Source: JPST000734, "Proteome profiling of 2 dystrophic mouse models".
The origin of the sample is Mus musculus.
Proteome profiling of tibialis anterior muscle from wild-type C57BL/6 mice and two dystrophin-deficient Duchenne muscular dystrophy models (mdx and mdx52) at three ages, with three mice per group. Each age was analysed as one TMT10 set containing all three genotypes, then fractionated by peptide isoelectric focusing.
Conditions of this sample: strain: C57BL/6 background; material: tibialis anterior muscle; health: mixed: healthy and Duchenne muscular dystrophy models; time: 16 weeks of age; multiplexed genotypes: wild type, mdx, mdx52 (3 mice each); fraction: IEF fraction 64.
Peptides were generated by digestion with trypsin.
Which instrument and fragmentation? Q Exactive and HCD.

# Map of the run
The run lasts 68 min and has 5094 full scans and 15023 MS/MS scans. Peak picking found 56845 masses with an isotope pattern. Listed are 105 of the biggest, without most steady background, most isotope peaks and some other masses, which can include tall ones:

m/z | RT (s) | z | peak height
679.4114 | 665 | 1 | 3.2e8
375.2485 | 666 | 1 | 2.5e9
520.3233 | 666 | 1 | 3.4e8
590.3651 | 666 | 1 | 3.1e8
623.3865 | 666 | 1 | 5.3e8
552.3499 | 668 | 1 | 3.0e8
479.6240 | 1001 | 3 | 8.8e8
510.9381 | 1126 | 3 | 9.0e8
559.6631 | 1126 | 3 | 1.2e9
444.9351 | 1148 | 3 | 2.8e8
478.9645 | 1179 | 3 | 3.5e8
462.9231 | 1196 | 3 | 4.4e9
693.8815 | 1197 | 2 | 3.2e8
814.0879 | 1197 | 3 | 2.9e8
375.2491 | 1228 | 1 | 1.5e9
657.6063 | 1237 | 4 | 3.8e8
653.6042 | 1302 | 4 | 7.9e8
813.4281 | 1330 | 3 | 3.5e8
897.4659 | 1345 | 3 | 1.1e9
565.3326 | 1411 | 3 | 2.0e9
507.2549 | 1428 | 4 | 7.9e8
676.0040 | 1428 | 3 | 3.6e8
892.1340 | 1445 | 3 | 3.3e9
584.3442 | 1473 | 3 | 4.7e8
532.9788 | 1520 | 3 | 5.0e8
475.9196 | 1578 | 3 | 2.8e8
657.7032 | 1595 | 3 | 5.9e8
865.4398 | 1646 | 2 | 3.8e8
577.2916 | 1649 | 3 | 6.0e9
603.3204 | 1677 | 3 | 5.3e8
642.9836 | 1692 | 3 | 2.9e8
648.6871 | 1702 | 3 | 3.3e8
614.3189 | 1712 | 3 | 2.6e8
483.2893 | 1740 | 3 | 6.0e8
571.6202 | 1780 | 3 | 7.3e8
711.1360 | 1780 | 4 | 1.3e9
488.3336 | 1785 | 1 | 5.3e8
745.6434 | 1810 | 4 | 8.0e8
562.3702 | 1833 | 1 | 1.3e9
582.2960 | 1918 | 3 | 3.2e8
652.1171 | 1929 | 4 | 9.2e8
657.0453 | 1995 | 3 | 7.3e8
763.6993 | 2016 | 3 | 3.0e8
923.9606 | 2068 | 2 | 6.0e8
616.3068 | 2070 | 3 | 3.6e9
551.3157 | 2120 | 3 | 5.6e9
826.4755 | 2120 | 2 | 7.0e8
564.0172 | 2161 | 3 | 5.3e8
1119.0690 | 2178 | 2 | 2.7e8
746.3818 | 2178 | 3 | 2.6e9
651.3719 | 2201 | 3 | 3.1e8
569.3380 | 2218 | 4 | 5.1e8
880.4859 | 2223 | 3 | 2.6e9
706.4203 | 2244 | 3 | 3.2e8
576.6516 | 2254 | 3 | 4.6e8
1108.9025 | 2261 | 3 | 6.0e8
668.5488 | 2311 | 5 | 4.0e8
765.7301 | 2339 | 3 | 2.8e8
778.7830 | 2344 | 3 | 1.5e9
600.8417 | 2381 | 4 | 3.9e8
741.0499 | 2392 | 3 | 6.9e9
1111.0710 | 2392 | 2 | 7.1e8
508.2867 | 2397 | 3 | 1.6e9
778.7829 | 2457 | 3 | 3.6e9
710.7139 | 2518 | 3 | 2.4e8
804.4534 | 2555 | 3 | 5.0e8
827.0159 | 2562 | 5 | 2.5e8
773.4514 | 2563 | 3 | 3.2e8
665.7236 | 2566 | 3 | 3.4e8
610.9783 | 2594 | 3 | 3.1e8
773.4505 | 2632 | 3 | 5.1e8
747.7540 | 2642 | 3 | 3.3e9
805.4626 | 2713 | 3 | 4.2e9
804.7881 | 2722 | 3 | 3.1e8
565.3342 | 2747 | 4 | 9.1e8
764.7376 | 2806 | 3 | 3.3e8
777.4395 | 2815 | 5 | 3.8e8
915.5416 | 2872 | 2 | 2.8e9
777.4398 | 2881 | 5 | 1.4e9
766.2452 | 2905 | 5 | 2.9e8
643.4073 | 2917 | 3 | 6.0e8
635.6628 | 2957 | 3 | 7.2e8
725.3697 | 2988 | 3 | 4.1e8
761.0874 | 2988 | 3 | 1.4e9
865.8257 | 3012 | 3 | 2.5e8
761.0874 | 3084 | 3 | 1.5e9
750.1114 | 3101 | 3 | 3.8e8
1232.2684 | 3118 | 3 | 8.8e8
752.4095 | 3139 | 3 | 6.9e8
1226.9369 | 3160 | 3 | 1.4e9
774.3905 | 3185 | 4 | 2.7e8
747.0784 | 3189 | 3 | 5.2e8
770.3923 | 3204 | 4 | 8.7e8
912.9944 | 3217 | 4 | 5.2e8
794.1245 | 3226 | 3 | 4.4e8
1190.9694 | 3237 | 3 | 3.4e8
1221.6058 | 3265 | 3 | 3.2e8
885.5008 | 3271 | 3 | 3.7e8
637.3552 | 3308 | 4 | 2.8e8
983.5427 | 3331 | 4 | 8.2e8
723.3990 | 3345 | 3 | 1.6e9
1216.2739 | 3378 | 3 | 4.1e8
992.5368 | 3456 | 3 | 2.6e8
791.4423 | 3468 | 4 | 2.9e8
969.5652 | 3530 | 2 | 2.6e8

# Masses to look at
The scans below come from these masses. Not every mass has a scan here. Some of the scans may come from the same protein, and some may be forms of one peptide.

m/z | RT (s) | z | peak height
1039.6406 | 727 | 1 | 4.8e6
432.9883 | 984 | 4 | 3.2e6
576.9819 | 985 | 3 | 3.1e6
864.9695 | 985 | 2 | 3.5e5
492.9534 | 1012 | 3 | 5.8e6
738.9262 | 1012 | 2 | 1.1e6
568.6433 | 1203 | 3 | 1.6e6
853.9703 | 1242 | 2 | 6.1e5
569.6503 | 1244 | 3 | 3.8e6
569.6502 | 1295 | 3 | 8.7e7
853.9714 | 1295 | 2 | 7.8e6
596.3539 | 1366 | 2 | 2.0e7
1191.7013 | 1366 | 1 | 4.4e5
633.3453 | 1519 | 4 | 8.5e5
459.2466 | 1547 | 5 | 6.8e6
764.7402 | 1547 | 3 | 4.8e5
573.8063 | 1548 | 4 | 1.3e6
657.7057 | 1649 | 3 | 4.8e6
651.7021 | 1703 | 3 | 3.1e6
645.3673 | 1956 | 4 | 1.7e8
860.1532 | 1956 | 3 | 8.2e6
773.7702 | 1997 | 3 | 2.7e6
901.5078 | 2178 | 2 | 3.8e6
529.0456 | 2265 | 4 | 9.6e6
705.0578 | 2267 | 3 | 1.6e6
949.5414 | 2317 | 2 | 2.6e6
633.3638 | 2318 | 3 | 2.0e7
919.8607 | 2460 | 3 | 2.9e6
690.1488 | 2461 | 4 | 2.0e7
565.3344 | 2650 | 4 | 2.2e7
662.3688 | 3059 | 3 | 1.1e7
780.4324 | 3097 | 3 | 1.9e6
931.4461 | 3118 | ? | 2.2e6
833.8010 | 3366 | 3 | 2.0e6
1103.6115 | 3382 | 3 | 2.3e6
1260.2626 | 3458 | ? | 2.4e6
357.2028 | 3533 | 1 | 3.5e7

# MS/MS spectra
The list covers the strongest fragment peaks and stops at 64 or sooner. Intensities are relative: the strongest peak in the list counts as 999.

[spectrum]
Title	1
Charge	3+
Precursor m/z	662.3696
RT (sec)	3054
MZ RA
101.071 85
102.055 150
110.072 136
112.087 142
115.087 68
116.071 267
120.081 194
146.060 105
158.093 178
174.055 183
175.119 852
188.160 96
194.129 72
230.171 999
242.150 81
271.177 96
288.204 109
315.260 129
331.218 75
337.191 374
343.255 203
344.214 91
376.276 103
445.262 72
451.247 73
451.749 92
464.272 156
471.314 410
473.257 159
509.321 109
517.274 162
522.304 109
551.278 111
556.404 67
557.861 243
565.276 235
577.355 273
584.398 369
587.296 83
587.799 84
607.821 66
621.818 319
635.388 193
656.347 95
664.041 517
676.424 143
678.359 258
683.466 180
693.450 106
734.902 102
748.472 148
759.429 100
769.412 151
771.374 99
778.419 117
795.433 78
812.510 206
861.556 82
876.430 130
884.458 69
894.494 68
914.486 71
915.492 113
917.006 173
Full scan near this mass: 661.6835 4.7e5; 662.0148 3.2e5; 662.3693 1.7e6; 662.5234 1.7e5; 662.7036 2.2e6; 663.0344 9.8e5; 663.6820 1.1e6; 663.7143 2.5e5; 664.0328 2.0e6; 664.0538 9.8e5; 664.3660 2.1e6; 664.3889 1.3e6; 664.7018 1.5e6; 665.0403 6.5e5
Proposed sequence: [TMT6plex]-IQLVEE[Methyl]ELDRAQE[Methyl]R [45%]; else [TMT6plex]-IQLVEEE[Methyl]LDRAQE[Methyl]R [45%]
Protein: Tropomyosin beta chain (Tpm2, P58774) (or a close relative)
Peak assignments (first sequence):
230.171,tag ion
175.119,y1
471.314,b2
337.191,y5^2
584.398,b3
812.510,b5
343.255,b1
683.466,b4
158.093,y1-NH3
517.274,y4
102.055,immonium E
112.087,immonium R-NH3
315.260,a1
771.374,y6-NH3
656.347,y5-NH3
101.071,immonium Q
587.799,y9^2+i
587.296,y9^2
451.247,y7^2
884.458,y7-NH3
556.404,a3

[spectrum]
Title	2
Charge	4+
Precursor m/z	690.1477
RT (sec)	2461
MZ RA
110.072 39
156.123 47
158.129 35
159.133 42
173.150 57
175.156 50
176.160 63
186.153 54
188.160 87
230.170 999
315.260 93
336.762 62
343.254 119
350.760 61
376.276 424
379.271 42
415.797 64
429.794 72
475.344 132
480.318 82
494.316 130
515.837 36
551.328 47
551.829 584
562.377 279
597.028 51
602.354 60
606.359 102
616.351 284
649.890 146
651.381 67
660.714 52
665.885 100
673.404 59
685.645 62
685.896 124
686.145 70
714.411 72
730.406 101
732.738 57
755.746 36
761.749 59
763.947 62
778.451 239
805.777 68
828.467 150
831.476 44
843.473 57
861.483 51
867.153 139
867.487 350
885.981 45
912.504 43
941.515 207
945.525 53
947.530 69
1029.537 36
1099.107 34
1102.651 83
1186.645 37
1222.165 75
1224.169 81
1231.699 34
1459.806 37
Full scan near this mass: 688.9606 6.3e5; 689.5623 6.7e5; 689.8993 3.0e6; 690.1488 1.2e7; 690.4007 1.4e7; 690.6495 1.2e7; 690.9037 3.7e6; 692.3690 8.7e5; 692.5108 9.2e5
Proposed sequence: [TMT6plex]-LK[TMT6plex]GTEDEVEK[TMT6plex]YSESVK[TMT6plex] [99%]
Protein: Tropomyosin beta chain (Tpm2, P58774)
Peak assignments:
230.170,tag ion
551.829,b6^2
376.276,y1
616.351,b7^2
562.377,y3
778.451,y5
941.515,y6
828.467,y10^2
649.890,y7^2
475.344,y2
494.316,b5^2
685.896,prec-NH3^4
343.254,b1
606.359,b10^3
730.406,b9^2
665.885,b8^2
315.260,a1
1102.651,b6
714.411,y8^2
429.794,b4^2
686.145,prec-NH3^4+i
805.777,y15^3
763.947,y9^2
685.645,prec-H2O^4
350.760,b2^2
761.749,b14^3
673.404,y4-H2O
732.738,b13^3
660.714,b11^3
885.981,y11^2
379.271,b3^2
1459.806,b9
1029.537,y14^2
1231.699,b7

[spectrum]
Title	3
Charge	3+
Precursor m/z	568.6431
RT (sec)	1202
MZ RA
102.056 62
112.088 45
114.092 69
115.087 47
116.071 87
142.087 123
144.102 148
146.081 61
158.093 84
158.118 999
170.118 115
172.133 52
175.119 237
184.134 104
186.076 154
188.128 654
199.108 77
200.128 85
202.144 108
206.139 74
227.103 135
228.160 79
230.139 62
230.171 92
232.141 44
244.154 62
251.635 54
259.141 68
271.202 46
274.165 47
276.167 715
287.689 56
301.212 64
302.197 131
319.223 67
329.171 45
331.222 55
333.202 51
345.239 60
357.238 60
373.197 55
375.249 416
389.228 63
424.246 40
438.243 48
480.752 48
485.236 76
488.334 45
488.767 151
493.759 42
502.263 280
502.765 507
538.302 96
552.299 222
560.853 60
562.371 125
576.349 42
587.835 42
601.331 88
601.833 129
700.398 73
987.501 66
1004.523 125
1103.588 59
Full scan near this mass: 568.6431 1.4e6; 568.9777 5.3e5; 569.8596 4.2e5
Proposed sequence: [TMT6plex]-TRETGTEVVPETR [99%]
Protein: KN motif and ankyrin repeat domain-containing protein 3 (Kank3, Q9Z1P7)
Peak assignments:
276.167,y2
502.765,b7^2
502.263,y4
175.119,y1
552.299,b8^2
601.833,b9^2
1004.523,b7
230.171,tag ion
601.331,y5
158.093,y1-NH3
485.236,y4-NH3
700.398,y6
259.141,y2-NH3
102.056,immonium E
1103.588,b8
331.222,b1
251.635,y4^2
438.243,b6^2
112.088,immonium R-NH3
493.759,b7-H2O^2

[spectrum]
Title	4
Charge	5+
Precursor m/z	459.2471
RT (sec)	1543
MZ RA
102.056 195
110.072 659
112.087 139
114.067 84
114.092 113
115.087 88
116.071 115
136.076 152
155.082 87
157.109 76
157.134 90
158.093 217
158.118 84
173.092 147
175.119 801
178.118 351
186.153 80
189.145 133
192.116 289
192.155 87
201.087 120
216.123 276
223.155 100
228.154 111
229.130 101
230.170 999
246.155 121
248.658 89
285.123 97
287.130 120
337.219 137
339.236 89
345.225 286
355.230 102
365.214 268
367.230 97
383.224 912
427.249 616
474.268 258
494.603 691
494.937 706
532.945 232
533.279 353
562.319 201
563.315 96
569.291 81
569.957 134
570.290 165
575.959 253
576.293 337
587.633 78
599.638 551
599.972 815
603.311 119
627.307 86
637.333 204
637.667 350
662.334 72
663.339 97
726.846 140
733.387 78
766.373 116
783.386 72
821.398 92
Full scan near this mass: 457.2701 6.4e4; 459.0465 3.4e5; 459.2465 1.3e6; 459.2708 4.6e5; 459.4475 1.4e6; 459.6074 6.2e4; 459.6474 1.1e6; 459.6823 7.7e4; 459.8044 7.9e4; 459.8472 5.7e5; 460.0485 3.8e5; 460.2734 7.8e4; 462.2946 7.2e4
Proposed sequence: [TMT6plex]-H[Oxidation]IAEDSDRK[TMT6plex]YEEVAR [90%]
Protein: Tropomyosin beta chain (Tpm2, P58774)
Peak assignments:
230.170,tag ion
383.224,b1
599.972,y13^3+i
175.119,y1
494.937,y10^3+i
494.603,y10^3
110.072,immonium H
427.249,y8^3
599.638,y13^3
533.279,y11^3+i
637.667,y14^3+i
576.293,y12^3+i
192.116,b1^2
345.225,y3
474.268,y4
575.959,y12^3
532.945,y11^3
158.093,y1-NH3
637.333,y14^3
562.319,y7^2
102.056,immonium E
136.076,immonium Y
173.092,internal-AE-CO
112.087,immonium R-NH3
246.155,y2
201.087,internal-AE
603.311,y5
766.373,y6
355.230,a1
229.130,y2-NH3
248.658,b2^2
157.109,y1-H2O

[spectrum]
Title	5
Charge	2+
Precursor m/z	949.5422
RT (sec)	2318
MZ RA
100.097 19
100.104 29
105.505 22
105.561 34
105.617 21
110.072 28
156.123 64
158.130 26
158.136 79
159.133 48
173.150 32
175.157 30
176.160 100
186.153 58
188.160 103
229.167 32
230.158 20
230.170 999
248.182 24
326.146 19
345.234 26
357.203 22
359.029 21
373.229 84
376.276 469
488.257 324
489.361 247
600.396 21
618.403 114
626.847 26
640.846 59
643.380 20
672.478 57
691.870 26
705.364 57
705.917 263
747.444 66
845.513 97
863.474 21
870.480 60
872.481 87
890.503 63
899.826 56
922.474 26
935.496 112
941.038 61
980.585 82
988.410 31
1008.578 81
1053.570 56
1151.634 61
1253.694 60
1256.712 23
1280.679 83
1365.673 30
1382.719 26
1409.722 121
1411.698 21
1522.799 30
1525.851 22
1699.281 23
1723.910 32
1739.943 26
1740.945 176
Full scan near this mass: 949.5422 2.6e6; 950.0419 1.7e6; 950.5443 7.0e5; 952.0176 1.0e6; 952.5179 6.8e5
Proposed sequence: [TMT6plex]-E[Methyl]DK[TMT6plex]YE[Methyl]EEIK[TMT6plex] [90%]
Protein: Tropomyosin beta chain (Tpm2, P58774) (or a close relative)
Peak assignments:
230.170,tag ion
376.276,y1
488.257,b2
705.917,y7^2
489.361,y2
1409.722,b7
618.403,y3
845.513,b3
373.229,b1
1280.679,b6
980.585,a4
1008.578,b4
747.444,y4
890.503,y5
1151.634,b5
640.846,b6^2
705.364,b7^2
1053.570,y6
1522.799,b8
345.234,a1
1525.851,y8
600.396,y3-H2O

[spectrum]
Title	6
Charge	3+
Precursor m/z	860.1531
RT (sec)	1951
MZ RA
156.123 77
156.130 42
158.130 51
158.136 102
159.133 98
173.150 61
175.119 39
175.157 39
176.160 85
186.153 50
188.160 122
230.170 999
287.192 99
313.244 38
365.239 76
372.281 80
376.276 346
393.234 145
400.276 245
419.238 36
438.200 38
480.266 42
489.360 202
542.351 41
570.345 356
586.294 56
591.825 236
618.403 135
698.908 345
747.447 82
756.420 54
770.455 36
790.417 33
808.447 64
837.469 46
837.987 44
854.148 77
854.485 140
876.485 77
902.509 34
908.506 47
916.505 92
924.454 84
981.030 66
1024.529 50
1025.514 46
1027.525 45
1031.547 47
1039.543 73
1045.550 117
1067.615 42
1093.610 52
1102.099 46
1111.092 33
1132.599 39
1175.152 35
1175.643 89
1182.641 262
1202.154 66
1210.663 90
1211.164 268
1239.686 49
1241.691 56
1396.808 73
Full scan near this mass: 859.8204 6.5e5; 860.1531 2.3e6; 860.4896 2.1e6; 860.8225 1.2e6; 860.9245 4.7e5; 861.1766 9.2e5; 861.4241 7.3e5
Compared with scan 5, the neutral mass is about 680.37 Da heavier. Shared peaks include that scan's y1, y2, y3 and y4. Moved by the same mass, divided by the ion's charge: that scan's b6^2 to 981.030 (b10^2 here), b7^2 to 1045.550 (b11^2 here).
Proposed sequence: [TMT6plex]-YSTK[TMT6plex]EDK[TMT6plex]YEEEIK[TMT6plex] [99%]
Protein: Tropomyosin beta chain (Tpm2, P58774)
Peak assignments:
230.170,tag ion
376.276,y1
698.908,y7^2
1182.641,b6
591.825,b6^2
489.360,y2
393.234,b1
854.485,prec-NH3^3
618.403,y3
1045.550,b11^2
916.505,b9^2
747.447,y4
854.148,prec-H2O^3
876.485,y5
365.239,a1
1396.808,y7
1039.543,y6
981.030,b10^2
756.420,y8^2
1093.610,y12^2
1102.099,b12^2
1067.615,b5
480.266,b2
770.455,b7^2

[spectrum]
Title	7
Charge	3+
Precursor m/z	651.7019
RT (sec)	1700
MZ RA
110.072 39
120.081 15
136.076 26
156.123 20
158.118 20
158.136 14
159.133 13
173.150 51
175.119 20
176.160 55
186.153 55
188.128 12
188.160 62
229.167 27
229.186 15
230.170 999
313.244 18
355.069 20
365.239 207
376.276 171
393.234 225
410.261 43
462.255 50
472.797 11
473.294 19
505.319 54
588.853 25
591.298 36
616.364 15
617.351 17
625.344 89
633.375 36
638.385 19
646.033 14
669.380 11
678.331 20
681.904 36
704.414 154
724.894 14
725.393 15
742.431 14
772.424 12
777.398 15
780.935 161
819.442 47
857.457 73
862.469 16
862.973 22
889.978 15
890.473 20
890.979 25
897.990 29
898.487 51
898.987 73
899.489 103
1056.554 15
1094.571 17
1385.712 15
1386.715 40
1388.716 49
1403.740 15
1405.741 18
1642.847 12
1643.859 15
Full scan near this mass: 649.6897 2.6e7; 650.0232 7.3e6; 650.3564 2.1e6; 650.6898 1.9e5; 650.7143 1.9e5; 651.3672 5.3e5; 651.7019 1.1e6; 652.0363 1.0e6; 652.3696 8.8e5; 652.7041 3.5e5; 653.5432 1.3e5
Proposed sequence: [TMT6plex]-YS[Dehydrated]ESVK[TMT6plex]DAQEK[TMT6plex] [80%]; else [TMT6plex]-YSE[Dehydrated]SVK[TMT6plex]DAQEK[TMT6plex] [10%]
Protein: Tropomyosin beta chain (Tpm2, P58774)
Peak assignments (first sequence):
230.170,tag ion
393.234,b1
365.239,a1
376.276,y1
780.935,y10^2
704.414,y4
625.344,b7^2
505.319,y2
462.255,b2
819.442,y5
591.298,b3
633.375,y3
681.904,y8^2
136.076,immonium Y
588.853,y6^2
678.331,b4
638.385,y7^2
725.393,b9^2+i
777.398,b5
724.894,b9^2
646.033,prec-NH3^3
772.424,y10-NH3^2

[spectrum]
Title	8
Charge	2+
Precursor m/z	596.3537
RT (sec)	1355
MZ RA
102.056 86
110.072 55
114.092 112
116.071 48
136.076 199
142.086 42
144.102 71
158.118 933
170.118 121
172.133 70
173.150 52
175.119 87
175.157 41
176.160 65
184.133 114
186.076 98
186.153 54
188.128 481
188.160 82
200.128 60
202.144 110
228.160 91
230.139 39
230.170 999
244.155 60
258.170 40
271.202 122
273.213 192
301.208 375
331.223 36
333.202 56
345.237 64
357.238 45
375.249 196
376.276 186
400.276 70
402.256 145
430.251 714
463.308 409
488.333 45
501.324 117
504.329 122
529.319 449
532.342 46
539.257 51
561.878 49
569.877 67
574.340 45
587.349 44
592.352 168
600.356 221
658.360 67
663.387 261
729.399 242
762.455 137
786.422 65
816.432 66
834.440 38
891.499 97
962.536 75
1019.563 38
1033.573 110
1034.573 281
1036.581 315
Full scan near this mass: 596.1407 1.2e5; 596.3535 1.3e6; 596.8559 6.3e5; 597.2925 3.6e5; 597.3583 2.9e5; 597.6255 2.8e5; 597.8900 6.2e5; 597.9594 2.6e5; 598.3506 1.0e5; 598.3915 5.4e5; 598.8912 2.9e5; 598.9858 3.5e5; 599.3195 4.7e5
Proposed sequence: [TMT6plex]-AEVAESK[TMT6plex] [99%]
Protein: Tropomyosin beta chain (Tpm2, P58774)
Peak assignments:
230.170,tag ion
430.251,b2
529.319,b3
463.308,y2
301.208,b1
663.387,y4
729.399,b5
600.356,b4
273.213,a1
376.276,y1
592.352,y3
402.256,a2
762.455,y5
501.324,a3
891.499,y6
102.056,immonium E
816.432,b6
574.340,y3-H2O
587.349,prec-H2O^2

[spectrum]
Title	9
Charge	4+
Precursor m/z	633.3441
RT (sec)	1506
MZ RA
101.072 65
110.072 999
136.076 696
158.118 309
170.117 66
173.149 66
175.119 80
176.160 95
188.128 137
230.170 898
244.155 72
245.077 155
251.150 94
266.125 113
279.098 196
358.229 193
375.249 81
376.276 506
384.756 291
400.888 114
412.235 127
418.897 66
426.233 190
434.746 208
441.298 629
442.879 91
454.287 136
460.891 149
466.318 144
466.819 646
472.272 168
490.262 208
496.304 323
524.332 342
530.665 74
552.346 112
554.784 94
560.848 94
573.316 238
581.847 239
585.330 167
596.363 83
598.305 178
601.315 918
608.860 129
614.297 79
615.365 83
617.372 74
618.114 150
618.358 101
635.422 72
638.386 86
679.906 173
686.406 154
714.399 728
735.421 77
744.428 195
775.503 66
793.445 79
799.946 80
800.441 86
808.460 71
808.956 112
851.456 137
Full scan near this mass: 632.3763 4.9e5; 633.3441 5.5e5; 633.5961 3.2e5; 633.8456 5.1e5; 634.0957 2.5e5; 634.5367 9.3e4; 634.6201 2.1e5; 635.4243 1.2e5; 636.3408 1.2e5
Proposed sequence: [TMT6plex]-QNELHQEM[Oxidation]LDDAQK[TMT6plex]K[TMT6plex] [99%]
Protein: Thyroid hormone receptor interactor 11 (Trip11, B2RY51)
Peak assignments:
110.072,immonium H
601.315,b3
230.170,tag ion
714.399,b4
466.819,y4^2
376.276,y1
524.332,y5^2
581.847,y6^2
573.316,a3
490.262,b6^2
358.229,b1
426.233,b5^2
472.272,b2
686.406,a4
851.456,b5
266.125,internal-HQ
554.784,b7^2
251.150,internal-LH
638.386,y7^2
101.072,immonium Q

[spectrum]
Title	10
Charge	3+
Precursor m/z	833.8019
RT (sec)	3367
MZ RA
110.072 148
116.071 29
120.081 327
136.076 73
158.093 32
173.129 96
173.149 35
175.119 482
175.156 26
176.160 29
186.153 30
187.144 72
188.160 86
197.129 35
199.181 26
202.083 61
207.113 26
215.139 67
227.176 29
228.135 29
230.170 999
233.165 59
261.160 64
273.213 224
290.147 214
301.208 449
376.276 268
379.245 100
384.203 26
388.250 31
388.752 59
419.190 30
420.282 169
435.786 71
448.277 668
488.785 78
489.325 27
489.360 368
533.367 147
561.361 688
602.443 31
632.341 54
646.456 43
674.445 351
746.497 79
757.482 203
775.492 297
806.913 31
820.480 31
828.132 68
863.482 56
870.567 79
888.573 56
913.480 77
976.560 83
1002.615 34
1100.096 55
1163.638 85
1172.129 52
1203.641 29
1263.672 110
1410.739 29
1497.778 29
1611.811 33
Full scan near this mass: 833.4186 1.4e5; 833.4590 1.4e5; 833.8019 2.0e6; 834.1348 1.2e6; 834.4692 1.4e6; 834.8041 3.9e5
Proposed sequence: [TMT6plex]-AFIITINSFGTELSK[TMT6plex]EDR [99%]
Protein: V-type proton ATPase subunit d 1 (Atp6v0d1, P51863)
Peak assignments:
230.170,tag ion
561.361,b3
448.277,b2
175.119,y1
301.208,b1
674.445,b4
120.081,immonium F
775.492,b5
273.213,a1
290.147,y2
757.482,b5-H2O
420.282,a2
533.367,a3
1263.672,y9
976.560,y6
870.567,b6-H2O
488.785,y6^2
913.480,y14^2
187.144,internal-IT-CO
828.132,prec-NH3^3
215.139,internal-IT
261.160,internal-FI
202.083,internal-NS
233.165,internal-FI-CO
863.482,y5
888.573,b6
1100.096,y17^2
632.341,y9^2
197.129,internal-IT-H2O
1002.615,b7
1611.811,y12
158.093,y1-NH3
419.190,y3
1497.778,y11
227.176,internal-II
228.135,internal-IN
1410.739,y10
199.181,internal-II-CO

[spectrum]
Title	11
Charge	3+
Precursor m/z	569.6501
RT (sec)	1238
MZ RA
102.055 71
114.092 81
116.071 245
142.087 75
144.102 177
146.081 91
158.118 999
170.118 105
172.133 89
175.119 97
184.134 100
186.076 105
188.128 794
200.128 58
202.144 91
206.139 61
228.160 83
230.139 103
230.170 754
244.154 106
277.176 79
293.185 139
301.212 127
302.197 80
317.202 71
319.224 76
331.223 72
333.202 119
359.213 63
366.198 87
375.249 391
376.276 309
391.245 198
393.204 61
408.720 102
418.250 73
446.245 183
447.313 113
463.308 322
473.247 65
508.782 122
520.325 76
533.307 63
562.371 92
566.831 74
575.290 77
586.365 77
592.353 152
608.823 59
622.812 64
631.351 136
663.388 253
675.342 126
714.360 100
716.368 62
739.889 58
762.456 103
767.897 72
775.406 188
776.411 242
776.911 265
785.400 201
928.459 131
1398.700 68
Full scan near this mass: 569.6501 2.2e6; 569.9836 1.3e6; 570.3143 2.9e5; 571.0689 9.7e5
Relative to scan 8, this peptide measures about 515.24 Da heavier. Recurring here: that scan's y1, y2, y3, y4 and y5.
Proposed sequence: [TMT6plex]-SEERAE[Methyl]VAESK[TMT6plex] [90%]
Protein: Tropomyosin beta chain (Tpm2, P58774)
Peak assignments:
230.170,tag ion
463.308,y2
376.276,y1
663.388,y4
785.400,b5-NH3
446.245,b2
592.353,y3
631.351,y9^2
928.459,b6-NH3
762.456,y5
714.360,b4-NH3
366.198,b4^2
575.290,b3
566.831,y8^2
418.250,a2
102.055,immonium E
317.202,b1
473.247,b6^2
393.204,b5-NH3^2

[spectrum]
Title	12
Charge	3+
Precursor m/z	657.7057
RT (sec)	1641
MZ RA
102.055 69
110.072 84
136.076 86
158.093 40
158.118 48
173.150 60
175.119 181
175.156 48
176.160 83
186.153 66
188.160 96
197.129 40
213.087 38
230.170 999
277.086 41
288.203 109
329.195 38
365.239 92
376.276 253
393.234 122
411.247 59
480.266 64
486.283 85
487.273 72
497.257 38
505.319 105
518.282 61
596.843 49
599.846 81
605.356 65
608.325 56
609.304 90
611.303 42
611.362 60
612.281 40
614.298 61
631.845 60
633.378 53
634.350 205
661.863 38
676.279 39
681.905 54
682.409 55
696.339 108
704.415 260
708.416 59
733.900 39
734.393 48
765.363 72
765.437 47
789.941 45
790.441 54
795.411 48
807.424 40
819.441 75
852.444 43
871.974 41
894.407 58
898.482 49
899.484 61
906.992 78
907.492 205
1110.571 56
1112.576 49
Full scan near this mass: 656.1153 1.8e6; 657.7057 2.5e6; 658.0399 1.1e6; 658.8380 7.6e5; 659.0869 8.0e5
Proposed sequence: [TMT6plex]-YSESVK[TMT6plex]DAQEK[TMT6plex] [99%]
Protein: Tropomyosin beta chain (Tpm2, P58774)
Peak assignments:
230.170,tag ion
704.415,y4
376.276,y1
634.350,b7^2
393.234,b1
696.339,b4
505.319,y2
365.239,a1
609.304,b3
136.076,immonium Y
819.441,y5
102.055,immonium E
480.266,b2
682.409,y8^2+i
681.905,y8^2
790.441,y10^2+i
633.378,y3
795.411,b5
789.941,y10^2
733.900,b9^2

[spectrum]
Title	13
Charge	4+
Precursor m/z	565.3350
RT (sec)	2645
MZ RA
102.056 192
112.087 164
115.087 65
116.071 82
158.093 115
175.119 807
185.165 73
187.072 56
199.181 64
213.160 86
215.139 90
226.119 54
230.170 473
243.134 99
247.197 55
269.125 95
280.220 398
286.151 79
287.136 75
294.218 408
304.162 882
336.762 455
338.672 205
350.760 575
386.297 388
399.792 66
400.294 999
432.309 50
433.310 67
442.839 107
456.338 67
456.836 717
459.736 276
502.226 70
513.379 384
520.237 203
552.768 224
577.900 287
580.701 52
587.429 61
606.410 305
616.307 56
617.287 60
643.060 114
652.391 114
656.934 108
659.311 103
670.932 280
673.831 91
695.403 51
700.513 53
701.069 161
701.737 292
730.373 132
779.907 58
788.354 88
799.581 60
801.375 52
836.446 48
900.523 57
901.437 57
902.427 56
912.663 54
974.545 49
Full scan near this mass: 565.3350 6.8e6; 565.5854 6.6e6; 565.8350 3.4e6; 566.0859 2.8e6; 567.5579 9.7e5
Proposed sequence: [TMT6plex]-K[TMT6plex]LVILEGELERSEER [99%]
Protein: Tropomyosin beta chain (Tpm2, P58774)
Peak assignments:
400.294,b3^2
304.162,y2
175.119,y1
456.836,b4^2
350.760,b2^2
230.170,tag ion
294.218,b1^2
513.379,b5^2
606.410,b7^2
577.900,b6^2
670.932,b8^2
459.736,y7^2
552.768,y9^2
338.672,y5^2
520.237,y4
102.056,immonium E
112.087,immonium R-NH3
730.373,y12^2
158.093,y1-NH3
652.391,b13^3
659.311,y5-NH3
243.134,internal-LE
673.831,y11^2
215.139,internal-LE-CO
788.354,y6-NH3
213.160,internal-LV
286.151,y2-H2O
287.136,y2-NH3
185.165,internal-LV-CO
502.226,y4-H2O
587.429,b1
617.287,y10^2
799.581,b3
779.907,y13^2
901.437,y7-NH3
187.072,internal-EG
226.119,y5^3
912.663,b4
700.513,b2
695.403,b14^3
836.446,y14^2

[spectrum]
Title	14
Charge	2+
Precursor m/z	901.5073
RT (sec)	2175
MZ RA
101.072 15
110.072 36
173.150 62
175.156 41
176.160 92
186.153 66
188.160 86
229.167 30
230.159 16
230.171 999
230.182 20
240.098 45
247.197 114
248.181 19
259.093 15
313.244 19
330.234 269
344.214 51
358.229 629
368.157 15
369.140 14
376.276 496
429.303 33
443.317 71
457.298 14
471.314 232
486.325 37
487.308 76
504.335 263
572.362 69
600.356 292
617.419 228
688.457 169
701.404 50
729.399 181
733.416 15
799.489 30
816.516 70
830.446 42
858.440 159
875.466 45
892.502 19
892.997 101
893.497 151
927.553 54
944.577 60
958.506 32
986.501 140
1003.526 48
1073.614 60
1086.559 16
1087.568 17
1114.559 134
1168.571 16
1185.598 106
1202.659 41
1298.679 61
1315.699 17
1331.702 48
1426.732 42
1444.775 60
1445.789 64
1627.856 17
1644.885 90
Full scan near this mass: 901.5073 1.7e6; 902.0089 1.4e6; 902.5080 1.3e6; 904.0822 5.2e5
Proposed sequence: [TMT6plex]-QLEEEQQALQK[TMT6plex] [99%]
Protein: Tropomyosin beta chain (Tpm2, P58774)
Peak assignments:
230.171,tag ion
358.229,b1
376.276,y1
600.356,b3
330.234,a1
504.335,y2
471.314,b2
617.419,y3
729.399,b4
688.457,y4
858.440,b5
893.497,prec-NH3^2+i
986.501,b6
1114.559,b7
1185.598,b8
892.997,prec-NH3^2
487.308,y2-NH3
443.317,a2
816.516,y5
572.362,a3
1445.789,y10+i
1298.679,b9
1444.775,y10
1073.614,y7
944.577,y6
927.553,y6-NH3
701.404,a4
1331.702,y9
830.446,a5
1426.732,b10
1202.659,y8
486.325,y2-H2O
958.506,a6
799.489,y5-NH3
892.502,prec-H2O^2
1087.568,a7+i
1086.559,a7
1168.571,b8-NH3
259.093,internal-EE
101.072,immonium Q

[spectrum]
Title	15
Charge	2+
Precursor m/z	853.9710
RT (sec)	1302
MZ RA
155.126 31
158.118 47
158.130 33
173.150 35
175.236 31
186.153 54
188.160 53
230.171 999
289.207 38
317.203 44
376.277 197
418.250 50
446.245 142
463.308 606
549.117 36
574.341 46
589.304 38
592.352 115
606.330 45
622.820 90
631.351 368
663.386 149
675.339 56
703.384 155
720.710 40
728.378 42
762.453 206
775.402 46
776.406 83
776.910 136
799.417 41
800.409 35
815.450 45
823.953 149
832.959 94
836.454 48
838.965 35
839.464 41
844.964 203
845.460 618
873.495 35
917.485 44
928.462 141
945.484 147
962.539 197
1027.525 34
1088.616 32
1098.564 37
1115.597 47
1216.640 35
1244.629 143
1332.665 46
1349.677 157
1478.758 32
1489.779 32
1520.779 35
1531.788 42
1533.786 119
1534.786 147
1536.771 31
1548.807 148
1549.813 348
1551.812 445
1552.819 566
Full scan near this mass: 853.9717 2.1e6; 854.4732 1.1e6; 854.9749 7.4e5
Same neutral mass as scan 11, at another charge. A modification may sit on another residue here, which would move the fragments between the two sites. Recurring here: scan 11's b1, b2, y1, y2, y3, y4, y5 and y9^2.
Proposed sequence: [TMT6plex]-SEE[Methyl]RAEVAESK[TMT6plex] [85%]
Protein: Tropomyosin beta chain (Tpm2, P58774)
Peak assignments:
230.171,tag ion
845.460,prec-NH3^2
463.308,y2
631.351,y9^2
762.453,y5
844.964,prec-H2O^2
962.539,y7
376.277,y1
663.386,y4
945.484,b6
1244.629,b9
446.245,b2
928.462,b6-NH3
592.352,y3
622.820,b9^2
418.250,a2
1115.597,b8
574.341,y3-H2O
917.485,a6
317.203,b1
728.378,b4-NH3
799.417,b5-NH3
589.304,b3
289.207,a1
1098.564,b8-NH3
1216.640,a9
873.495,y6-H2O
1027.525,b7-NH3

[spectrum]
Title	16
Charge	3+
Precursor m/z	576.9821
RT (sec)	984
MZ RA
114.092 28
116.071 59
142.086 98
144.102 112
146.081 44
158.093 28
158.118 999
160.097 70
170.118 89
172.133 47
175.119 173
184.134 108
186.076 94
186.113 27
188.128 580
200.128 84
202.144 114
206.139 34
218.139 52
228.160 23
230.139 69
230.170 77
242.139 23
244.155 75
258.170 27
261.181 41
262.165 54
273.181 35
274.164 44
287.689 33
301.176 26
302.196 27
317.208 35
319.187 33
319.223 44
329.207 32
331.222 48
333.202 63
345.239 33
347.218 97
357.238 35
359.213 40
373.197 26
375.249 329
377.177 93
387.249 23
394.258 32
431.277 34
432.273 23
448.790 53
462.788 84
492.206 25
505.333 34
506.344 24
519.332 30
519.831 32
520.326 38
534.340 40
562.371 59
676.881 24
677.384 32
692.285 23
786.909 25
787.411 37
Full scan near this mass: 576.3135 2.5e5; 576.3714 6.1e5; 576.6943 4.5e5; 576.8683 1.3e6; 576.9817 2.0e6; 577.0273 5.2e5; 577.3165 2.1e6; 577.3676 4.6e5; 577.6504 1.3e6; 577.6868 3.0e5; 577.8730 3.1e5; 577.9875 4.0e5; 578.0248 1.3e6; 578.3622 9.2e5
Proposed sequence: [TMT6plex]-EAK[TMT6plex]HIAEDSDR [90%]
Protein: Tropomyosin beta chain (Tpm2, P58774)
Peak assignments:
175.119,y1
377.177,y3
462.788,b4^2
230.170,tag ion
331.222,a1
359.213,b1
519.831,b5^2+i
677.384,b8^2+i
394.258,b3^2
519.332,b5^2
158.093,y1-NH3
492.206,y4
676.881,b8^2
692.285,y6

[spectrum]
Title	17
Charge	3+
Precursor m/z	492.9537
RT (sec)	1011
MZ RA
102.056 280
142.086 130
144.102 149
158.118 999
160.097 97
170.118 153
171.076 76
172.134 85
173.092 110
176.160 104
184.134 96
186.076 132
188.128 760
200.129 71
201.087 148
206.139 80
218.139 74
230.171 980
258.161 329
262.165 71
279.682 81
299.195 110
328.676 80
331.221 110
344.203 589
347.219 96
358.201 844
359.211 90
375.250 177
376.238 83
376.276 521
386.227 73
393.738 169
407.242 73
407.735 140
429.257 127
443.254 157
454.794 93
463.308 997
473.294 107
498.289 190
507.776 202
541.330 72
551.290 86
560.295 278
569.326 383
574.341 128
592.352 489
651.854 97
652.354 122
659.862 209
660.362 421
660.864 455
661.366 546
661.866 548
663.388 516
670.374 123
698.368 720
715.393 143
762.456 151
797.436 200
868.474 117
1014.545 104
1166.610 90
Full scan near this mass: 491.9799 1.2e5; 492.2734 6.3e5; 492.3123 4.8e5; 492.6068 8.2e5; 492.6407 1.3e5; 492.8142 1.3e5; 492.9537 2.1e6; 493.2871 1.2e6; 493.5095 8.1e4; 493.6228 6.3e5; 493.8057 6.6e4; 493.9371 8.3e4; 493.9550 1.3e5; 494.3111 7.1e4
Relative to scan 8, this peptide measures about 285.15 Da heavier. Shared peaks include scan 8's y1, y2, y3, y4 and y5. Moved by the same mass: scan 8's b2 to 715.393 (b4 here), b5 to 1014.545 (b7 here).
Proposed sequence: [TMT6plex]-ERAEVAESK[TMT6plex] [99%]
Protein: Tropomyosin beta chain (Tpm2, P58774)
Peak assignments:
463.308,y2
230.171,tag ion
358.201,b4^2
698.368,b4-NH3
376.276,y1
663.388,y4
592.352,y3
569.326,b3-NH3
258.161,b2^2
102.056,immonium E
507.776,b7^2
797.436,b5-NH3
498.289,b2-NH3
443.254,b6^2
762.456,y5
201.087,internal-AE
715.393,b4
407.735,b5^2
574.341,y3-H2O
868.474,b6-NH3
331.221,a1
173.092,internal-AE-CO
1014.545,b7
359.211,b1
551.290,b8^2

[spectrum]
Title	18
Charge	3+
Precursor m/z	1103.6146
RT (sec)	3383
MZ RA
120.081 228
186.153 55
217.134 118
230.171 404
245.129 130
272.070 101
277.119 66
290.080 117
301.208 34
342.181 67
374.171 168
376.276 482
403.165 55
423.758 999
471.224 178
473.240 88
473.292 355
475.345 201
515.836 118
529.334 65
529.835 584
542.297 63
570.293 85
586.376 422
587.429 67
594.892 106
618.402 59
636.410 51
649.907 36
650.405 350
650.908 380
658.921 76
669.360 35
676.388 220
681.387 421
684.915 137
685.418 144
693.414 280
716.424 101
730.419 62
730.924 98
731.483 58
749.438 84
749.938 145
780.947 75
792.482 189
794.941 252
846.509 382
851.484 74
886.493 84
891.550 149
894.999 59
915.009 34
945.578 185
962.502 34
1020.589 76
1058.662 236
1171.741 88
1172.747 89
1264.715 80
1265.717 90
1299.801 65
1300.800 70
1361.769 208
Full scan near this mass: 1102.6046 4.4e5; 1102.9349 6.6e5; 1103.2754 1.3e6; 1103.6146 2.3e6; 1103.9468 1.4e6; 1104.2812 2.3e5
Proposed sequence: QLHLNQLIRTSGVVTSC[Carbamidomethyl]TGVLPQLSMVK[TMT6plex] [60%]
Protein: DNA replication licensing factor MCM2 (Mcm2, P97310), if the peptide is right
Peak assignments:
376.276,y1
681.387,b12^2
230.171,tag ion
693.414,y4
676.388,y4-NH3
1361.769,b12
475.345,y2
730.924,b13^2
1300.800,y10

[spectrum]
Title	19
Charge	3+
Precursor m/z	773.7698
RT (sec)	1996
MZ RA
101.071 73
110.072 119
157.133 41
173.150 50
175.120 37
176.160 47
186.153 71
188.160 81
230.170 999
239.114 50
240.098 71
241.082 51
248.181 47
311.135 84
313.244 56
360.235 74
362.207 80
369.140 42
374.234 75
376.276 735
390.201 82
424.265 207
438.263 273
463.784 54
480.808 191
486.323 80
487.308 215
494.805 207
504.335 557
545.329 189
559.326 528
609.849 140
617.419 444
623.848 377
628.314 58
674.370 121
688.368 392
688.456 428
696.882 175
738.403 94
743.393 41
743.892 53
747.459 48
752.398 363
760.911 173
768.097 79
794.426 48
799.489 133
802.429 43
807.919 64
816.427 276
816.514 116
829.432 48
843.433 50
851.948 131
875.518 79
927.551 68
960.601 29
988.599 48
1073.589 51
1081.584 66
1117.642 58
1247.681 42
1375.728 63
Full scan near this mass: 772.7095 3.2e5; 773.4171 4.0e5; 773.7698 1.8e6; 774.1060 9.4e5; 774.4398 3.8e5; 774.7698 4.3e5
Against scan 14, the neutral mass is about 517.29 Da heavier. The peaks in common include scan 14's y1, y2, y3, y4 and y5. Moved by the same mass: scan 14's b1 to 875.518 (b3 here), b2 to 988.599 (b4 here), b3 to 1117.642 (b5 here), b5 to 1375.728 (b7 here).
Proposed sequence: [TMT6plex]-C[Carbamidomethyl]K[TMT6plex]QLEEEQQALQK[TMT6plex] [99%]
Protein: Tropomyosin beta chain (Tpm2, P58774)
Peak assignments:
230.170,tag ion
376.276,y1
504.335,y2
559.326,b5^2
617.419,y3
688.456,y4
688.368,b7^2
623.848,b6^2
752.398,b8^2
816.427,b9^2
438.263,b3^2
487.308,y2-NH3
494.805,b4^2
799.489,y5-NH3
851.948,b10^2
816.514,y5
390.201,b1
362.207,a1
486.323,y2-H2O
875.518,b3
768.097,prec-NH3^3
374.234,b2^2
101.071,immonium Q
927.551,y6-NH3
807.919,b9-NH3^2
1375.728,b7
1117.642,b5
743.892,b8-H2O^2+i
843.433,b10-NH3^2
988.599,b4
747.459,b2
743.393,b8-H2O^2
960.601,a4

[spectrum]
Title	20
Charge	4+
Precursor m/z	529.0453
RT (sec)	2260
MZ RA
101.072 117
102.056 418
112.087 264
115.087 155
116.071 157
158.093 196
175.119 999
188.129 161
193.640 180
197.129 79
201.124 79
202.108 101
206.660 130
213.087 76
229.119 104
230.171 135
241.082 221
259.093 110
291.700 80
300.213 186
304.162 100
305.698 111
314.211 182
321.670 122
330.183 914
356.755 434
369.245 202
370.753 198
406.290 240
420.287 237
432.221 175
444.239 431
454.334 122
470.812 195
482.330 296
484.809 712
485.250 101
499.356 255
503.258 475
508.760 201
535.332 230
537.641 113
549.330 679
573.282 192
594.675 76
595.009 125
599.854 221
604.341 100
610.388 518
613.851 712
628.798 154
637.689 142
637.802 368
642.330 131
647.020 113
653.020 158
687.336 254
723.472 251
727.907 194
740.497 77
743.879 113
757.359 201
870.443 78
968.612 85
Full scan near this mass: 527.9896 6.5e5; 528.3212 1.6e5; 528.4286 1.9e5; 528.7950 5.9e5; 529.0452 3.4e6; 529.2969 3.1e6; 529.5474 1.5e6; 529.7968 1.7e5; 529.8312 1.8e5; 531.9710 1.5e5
Proposed sequence: [TMT6plex]-RIQLVEEELDRAQER [99%]
Protein: Tropomyosin beta chain (Tpm2, P58774) (or a close relative)
Peak assignments:
175.119,y1
330.183,y5^2
484.809,b6^2
613.851,b8^2
549.330,b7^2
610.388,b3-NH3
503.258,y4
444.239,y7^2
102.056,immonium E
637.802,y10^2
482.330,b2-NH3
112.087,immonium R-NH3
499.356,b2
687.336,y11^2
723.472,b4-NH3
420.287,b5^2
241.082,internal-EE-H2O
508.760,y8^2
757.359,y6-NH3
370.753,b4^2
158.093,y1-NH3
727.907,b10^2
573.282,y9^2
314.211,b3^2
193.640,b1^2
432.221,y3
628.798,y10-H2O^2
230.171,tag ion
642.330,y5-NH3
321.670,y5-NH3^2
101.072,immonium Q
743.879,y12^2
647.020,b14^3
537.641,b11^3
305.698,b3-NH3^2
259.093,internal-EE
229.119,internal-VE
485.250,y4-H2O
304.162,y2
968.612,b6
201.124,internal-VE-CO
870.443,y7-NH3
740.497,b4

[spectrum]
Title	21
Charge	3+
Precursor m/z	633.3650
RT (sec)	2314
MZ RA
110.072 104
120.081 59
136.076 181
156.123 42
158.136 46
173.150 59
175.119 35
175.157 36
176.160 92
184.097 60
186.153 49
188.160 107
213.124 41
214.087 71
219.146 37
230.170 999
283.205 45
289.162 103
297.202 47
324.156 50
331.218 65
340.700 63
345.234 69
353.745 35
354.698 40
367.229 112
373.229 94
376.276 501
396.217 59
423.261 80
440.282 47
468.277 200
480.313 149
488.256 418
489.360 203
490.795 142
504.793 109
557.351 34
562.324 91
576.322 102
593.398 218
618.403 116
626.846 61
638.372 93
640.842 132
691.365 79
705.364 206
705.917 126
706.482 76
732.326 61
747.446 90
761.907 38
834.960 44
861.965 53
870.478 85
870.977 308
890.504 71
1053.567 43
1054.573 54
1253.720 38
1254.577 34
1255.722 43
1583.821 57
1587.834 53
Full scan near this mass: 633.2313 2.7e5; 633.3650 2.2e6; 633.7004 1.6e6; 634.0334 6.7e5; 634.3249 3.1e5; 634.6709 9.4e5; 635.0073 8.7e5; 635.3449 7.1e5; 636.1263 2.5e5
The same neutral mass as scan 5, in a different charge state and at about the same time. The peaks in common include that scan's b7^2, y1, y2, y3, y4, y5, y6 and y7^2.
Proposed sequence: [TMT6plex]-E[Methyl]DK[TMT6plex]YE[Methyl]EEIK[TMT6plex] [90%]
Protein: Tropomyosin beta chain (Tpm2, P58774) (or a close relative)
Peak assignments:
230.170,tag ion
376.276,y1
488.256,b2
705.364,b7^2
489.360,y2
136.076,immonium Y
640.842,b6^2
705.917,y7^2
618.403,y3
504.793,b4^2
576.322,b5^2
373.229,b1
747.446,y4
423.261,b3^2
890.504,y5
345.234,a1
1054.573,y6+i
1053.567,y6
761.907,b8^2

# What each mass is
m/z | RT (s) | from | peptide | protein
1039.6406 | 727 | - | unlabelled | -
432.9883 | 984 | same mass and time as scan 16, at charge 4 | [TMT6plex]-EAK[TMT6plex]HIAEDSDR | Tpm2
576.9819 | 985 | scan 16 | [TMT6plex]-EAK[TMT6plex]HIAEDSDR | Tpm2
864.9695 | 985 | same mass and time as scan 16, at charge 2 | [TMT6plex]-EAK[TMT6plex]HIAEDSDR | Tpm2
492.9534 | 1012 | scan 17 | [TMT6plex]-ERAEVAESK[TMT6plex] | Tpm2
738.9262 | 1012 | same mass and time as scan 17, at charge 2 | [TMT6plex]-ERAEVAESK[TMT6plex] | Tpm2
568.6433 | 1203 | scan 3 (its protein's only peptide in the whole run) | [TMT6plex]-TRETGTEVVPETR | Kank3 (rests on one peptide)
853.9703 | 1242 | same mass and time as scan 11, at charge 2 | [TMT6plex]-SEERAE[Methyl]VAESK[TMT6plex] | Tpm2
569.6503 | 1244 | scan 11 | [TMT6plex]-SEERAE[Methyl]VAESK[TMT6plex] | Tpm2
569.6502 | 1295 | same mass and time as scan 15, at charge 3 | [TMT6plex]-SEE[Methyl]RAEVAESK[TMT6plex] | Tpm2
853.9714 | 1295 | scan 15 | [TMT6plex]-SEE[Methyl]RAEVAESK[TMT6plex] | Tpm2
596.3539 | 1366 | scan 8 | [TMT6plex]-AEVAESK[TMT6plex] | Tpm2
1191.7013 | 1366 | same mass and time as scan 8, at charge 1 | [TMT6plex]-AEVAESK[TMT6plex] | Tpm2
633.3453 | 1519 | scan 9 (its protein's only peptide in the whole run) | [TMT6plex]-QNELHQEM[Oxidation]LDDAQK[TMT6plex]K[TMT6plex] | Trip11 (rests on one peptide)
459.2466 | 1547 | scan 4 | [TMT6plex]-H[Oxidation]IAEDSDRK[TMT6plex]YEEVAR | Tpm2
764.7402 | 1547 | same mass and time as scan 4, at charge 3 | [TMT6plex]-H[Oxidation]IAEDSDRK[TMT6plex]YEEVAR | Tpm2
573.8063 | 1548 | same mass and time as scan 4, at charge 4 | [TMT6plex]-H[Oxidation]IAEDSDRK[TMT6plex]YEEVAR | Tpm2
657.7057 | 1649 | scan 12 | [TMT6plex]-YSESVK[TMT6plex]DAQEK[TMT6plex] | Tpm2
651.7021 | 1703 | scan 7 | [TMT6plex]-YS[Dehydrated]ESVK[TMT6plex]DAQEK[TMT6plex] (site uncertain) | Tpm2
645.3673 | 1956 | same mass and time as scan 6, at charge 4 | [TMT6plex]-YSTK[TMT6plex]EDK[TMT6plex]YEEEIK[TMT6plex] | Tpm2
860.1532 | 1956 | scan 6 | [TMT6plex]-YSTK[TMT6plex]EDK[TMT6plex]YEEEIK[TMT6plex] | Tpm2
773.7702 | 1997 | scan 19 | [TMT6plex]-C[Carbamidomethyl]K[TMT6plex]QLEEEQQALQK[TMT6plex] | Tpm2
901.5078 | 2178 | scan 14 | [TMT6plex]-QLEEEQQALQK[TMT6plex] | Tpm2
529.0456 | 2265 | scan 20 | [TMT6plex]-RIQLVEEELDRAQER | Tpm2 (or a close relative)
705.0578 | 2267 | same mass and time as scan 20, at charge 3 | [TMT6plex]-RIQLVEEELDRAQER | Tpm2 (or a close relative)
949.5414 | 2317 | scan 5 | [TMT6plex]-E[Methyl]DK[TMT6plex]YE[Methyl]EEIK[TMT6plex] | Tpm2 (or a close relative)
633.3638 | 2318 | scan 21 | [TMT6plex]-E[Methyl]DK[TMT6plex]YE[Methyl]EEIK[TMT6plex] | Tpm2 (or a close relative)
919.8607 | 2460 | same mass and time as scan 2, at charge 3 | [TMT6plex]-LK[TMT6plex]GTEDEVEK[TMT6plex]YSESVK[TMT6plex] | Tpm2
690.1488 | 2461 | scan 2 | [TMT6plex]-LK[TMT6plex]GTEDEVEK[TMT6plex]YSESVK[TMT6plex] | Tpm2
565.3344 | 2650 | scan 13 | [TMT6plex]-K[TMT6plex]LVILEGELERSEER | Tpm2
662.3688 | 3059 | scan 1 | [TMT6plex]-IQLVEE[Methyl]ELDRAQE[Methyl]R (site uncertain) | Tpm2 (or a close relative)
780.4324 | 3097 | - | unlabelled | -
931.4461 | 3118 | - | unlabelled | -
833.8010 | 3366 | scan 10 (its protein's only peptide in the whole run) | [TMT6plex]-AFIITINSFGTELSK[TMT6plex]EDR | Atp6v0d1 (rests on one peptide)
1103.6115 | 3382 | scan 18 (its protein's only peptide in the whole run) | QLHLNQLIRTSGVVTSC[Carbamidomethyl]TGVLPQLSMVK[TMT6plex] (uncertain) | Mcm2, if the peptide is right (rests on one peptide)
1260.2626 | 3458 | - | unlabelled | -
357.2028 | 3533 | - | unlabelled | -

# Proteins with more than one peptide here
- Scans 1, 2, 4, 5, 6, 7, 8, 11, 12, 13, 14, 15, 16, 17, 19, 20 and 21: 14 peptides of Tropomyosin beta chain (Tpm2, P58774). These scans cover residues 36-48, 50-70, 91-105, 150-189 and 214-226 of its 284 residues. 3 of the peptides could also come from a close relative.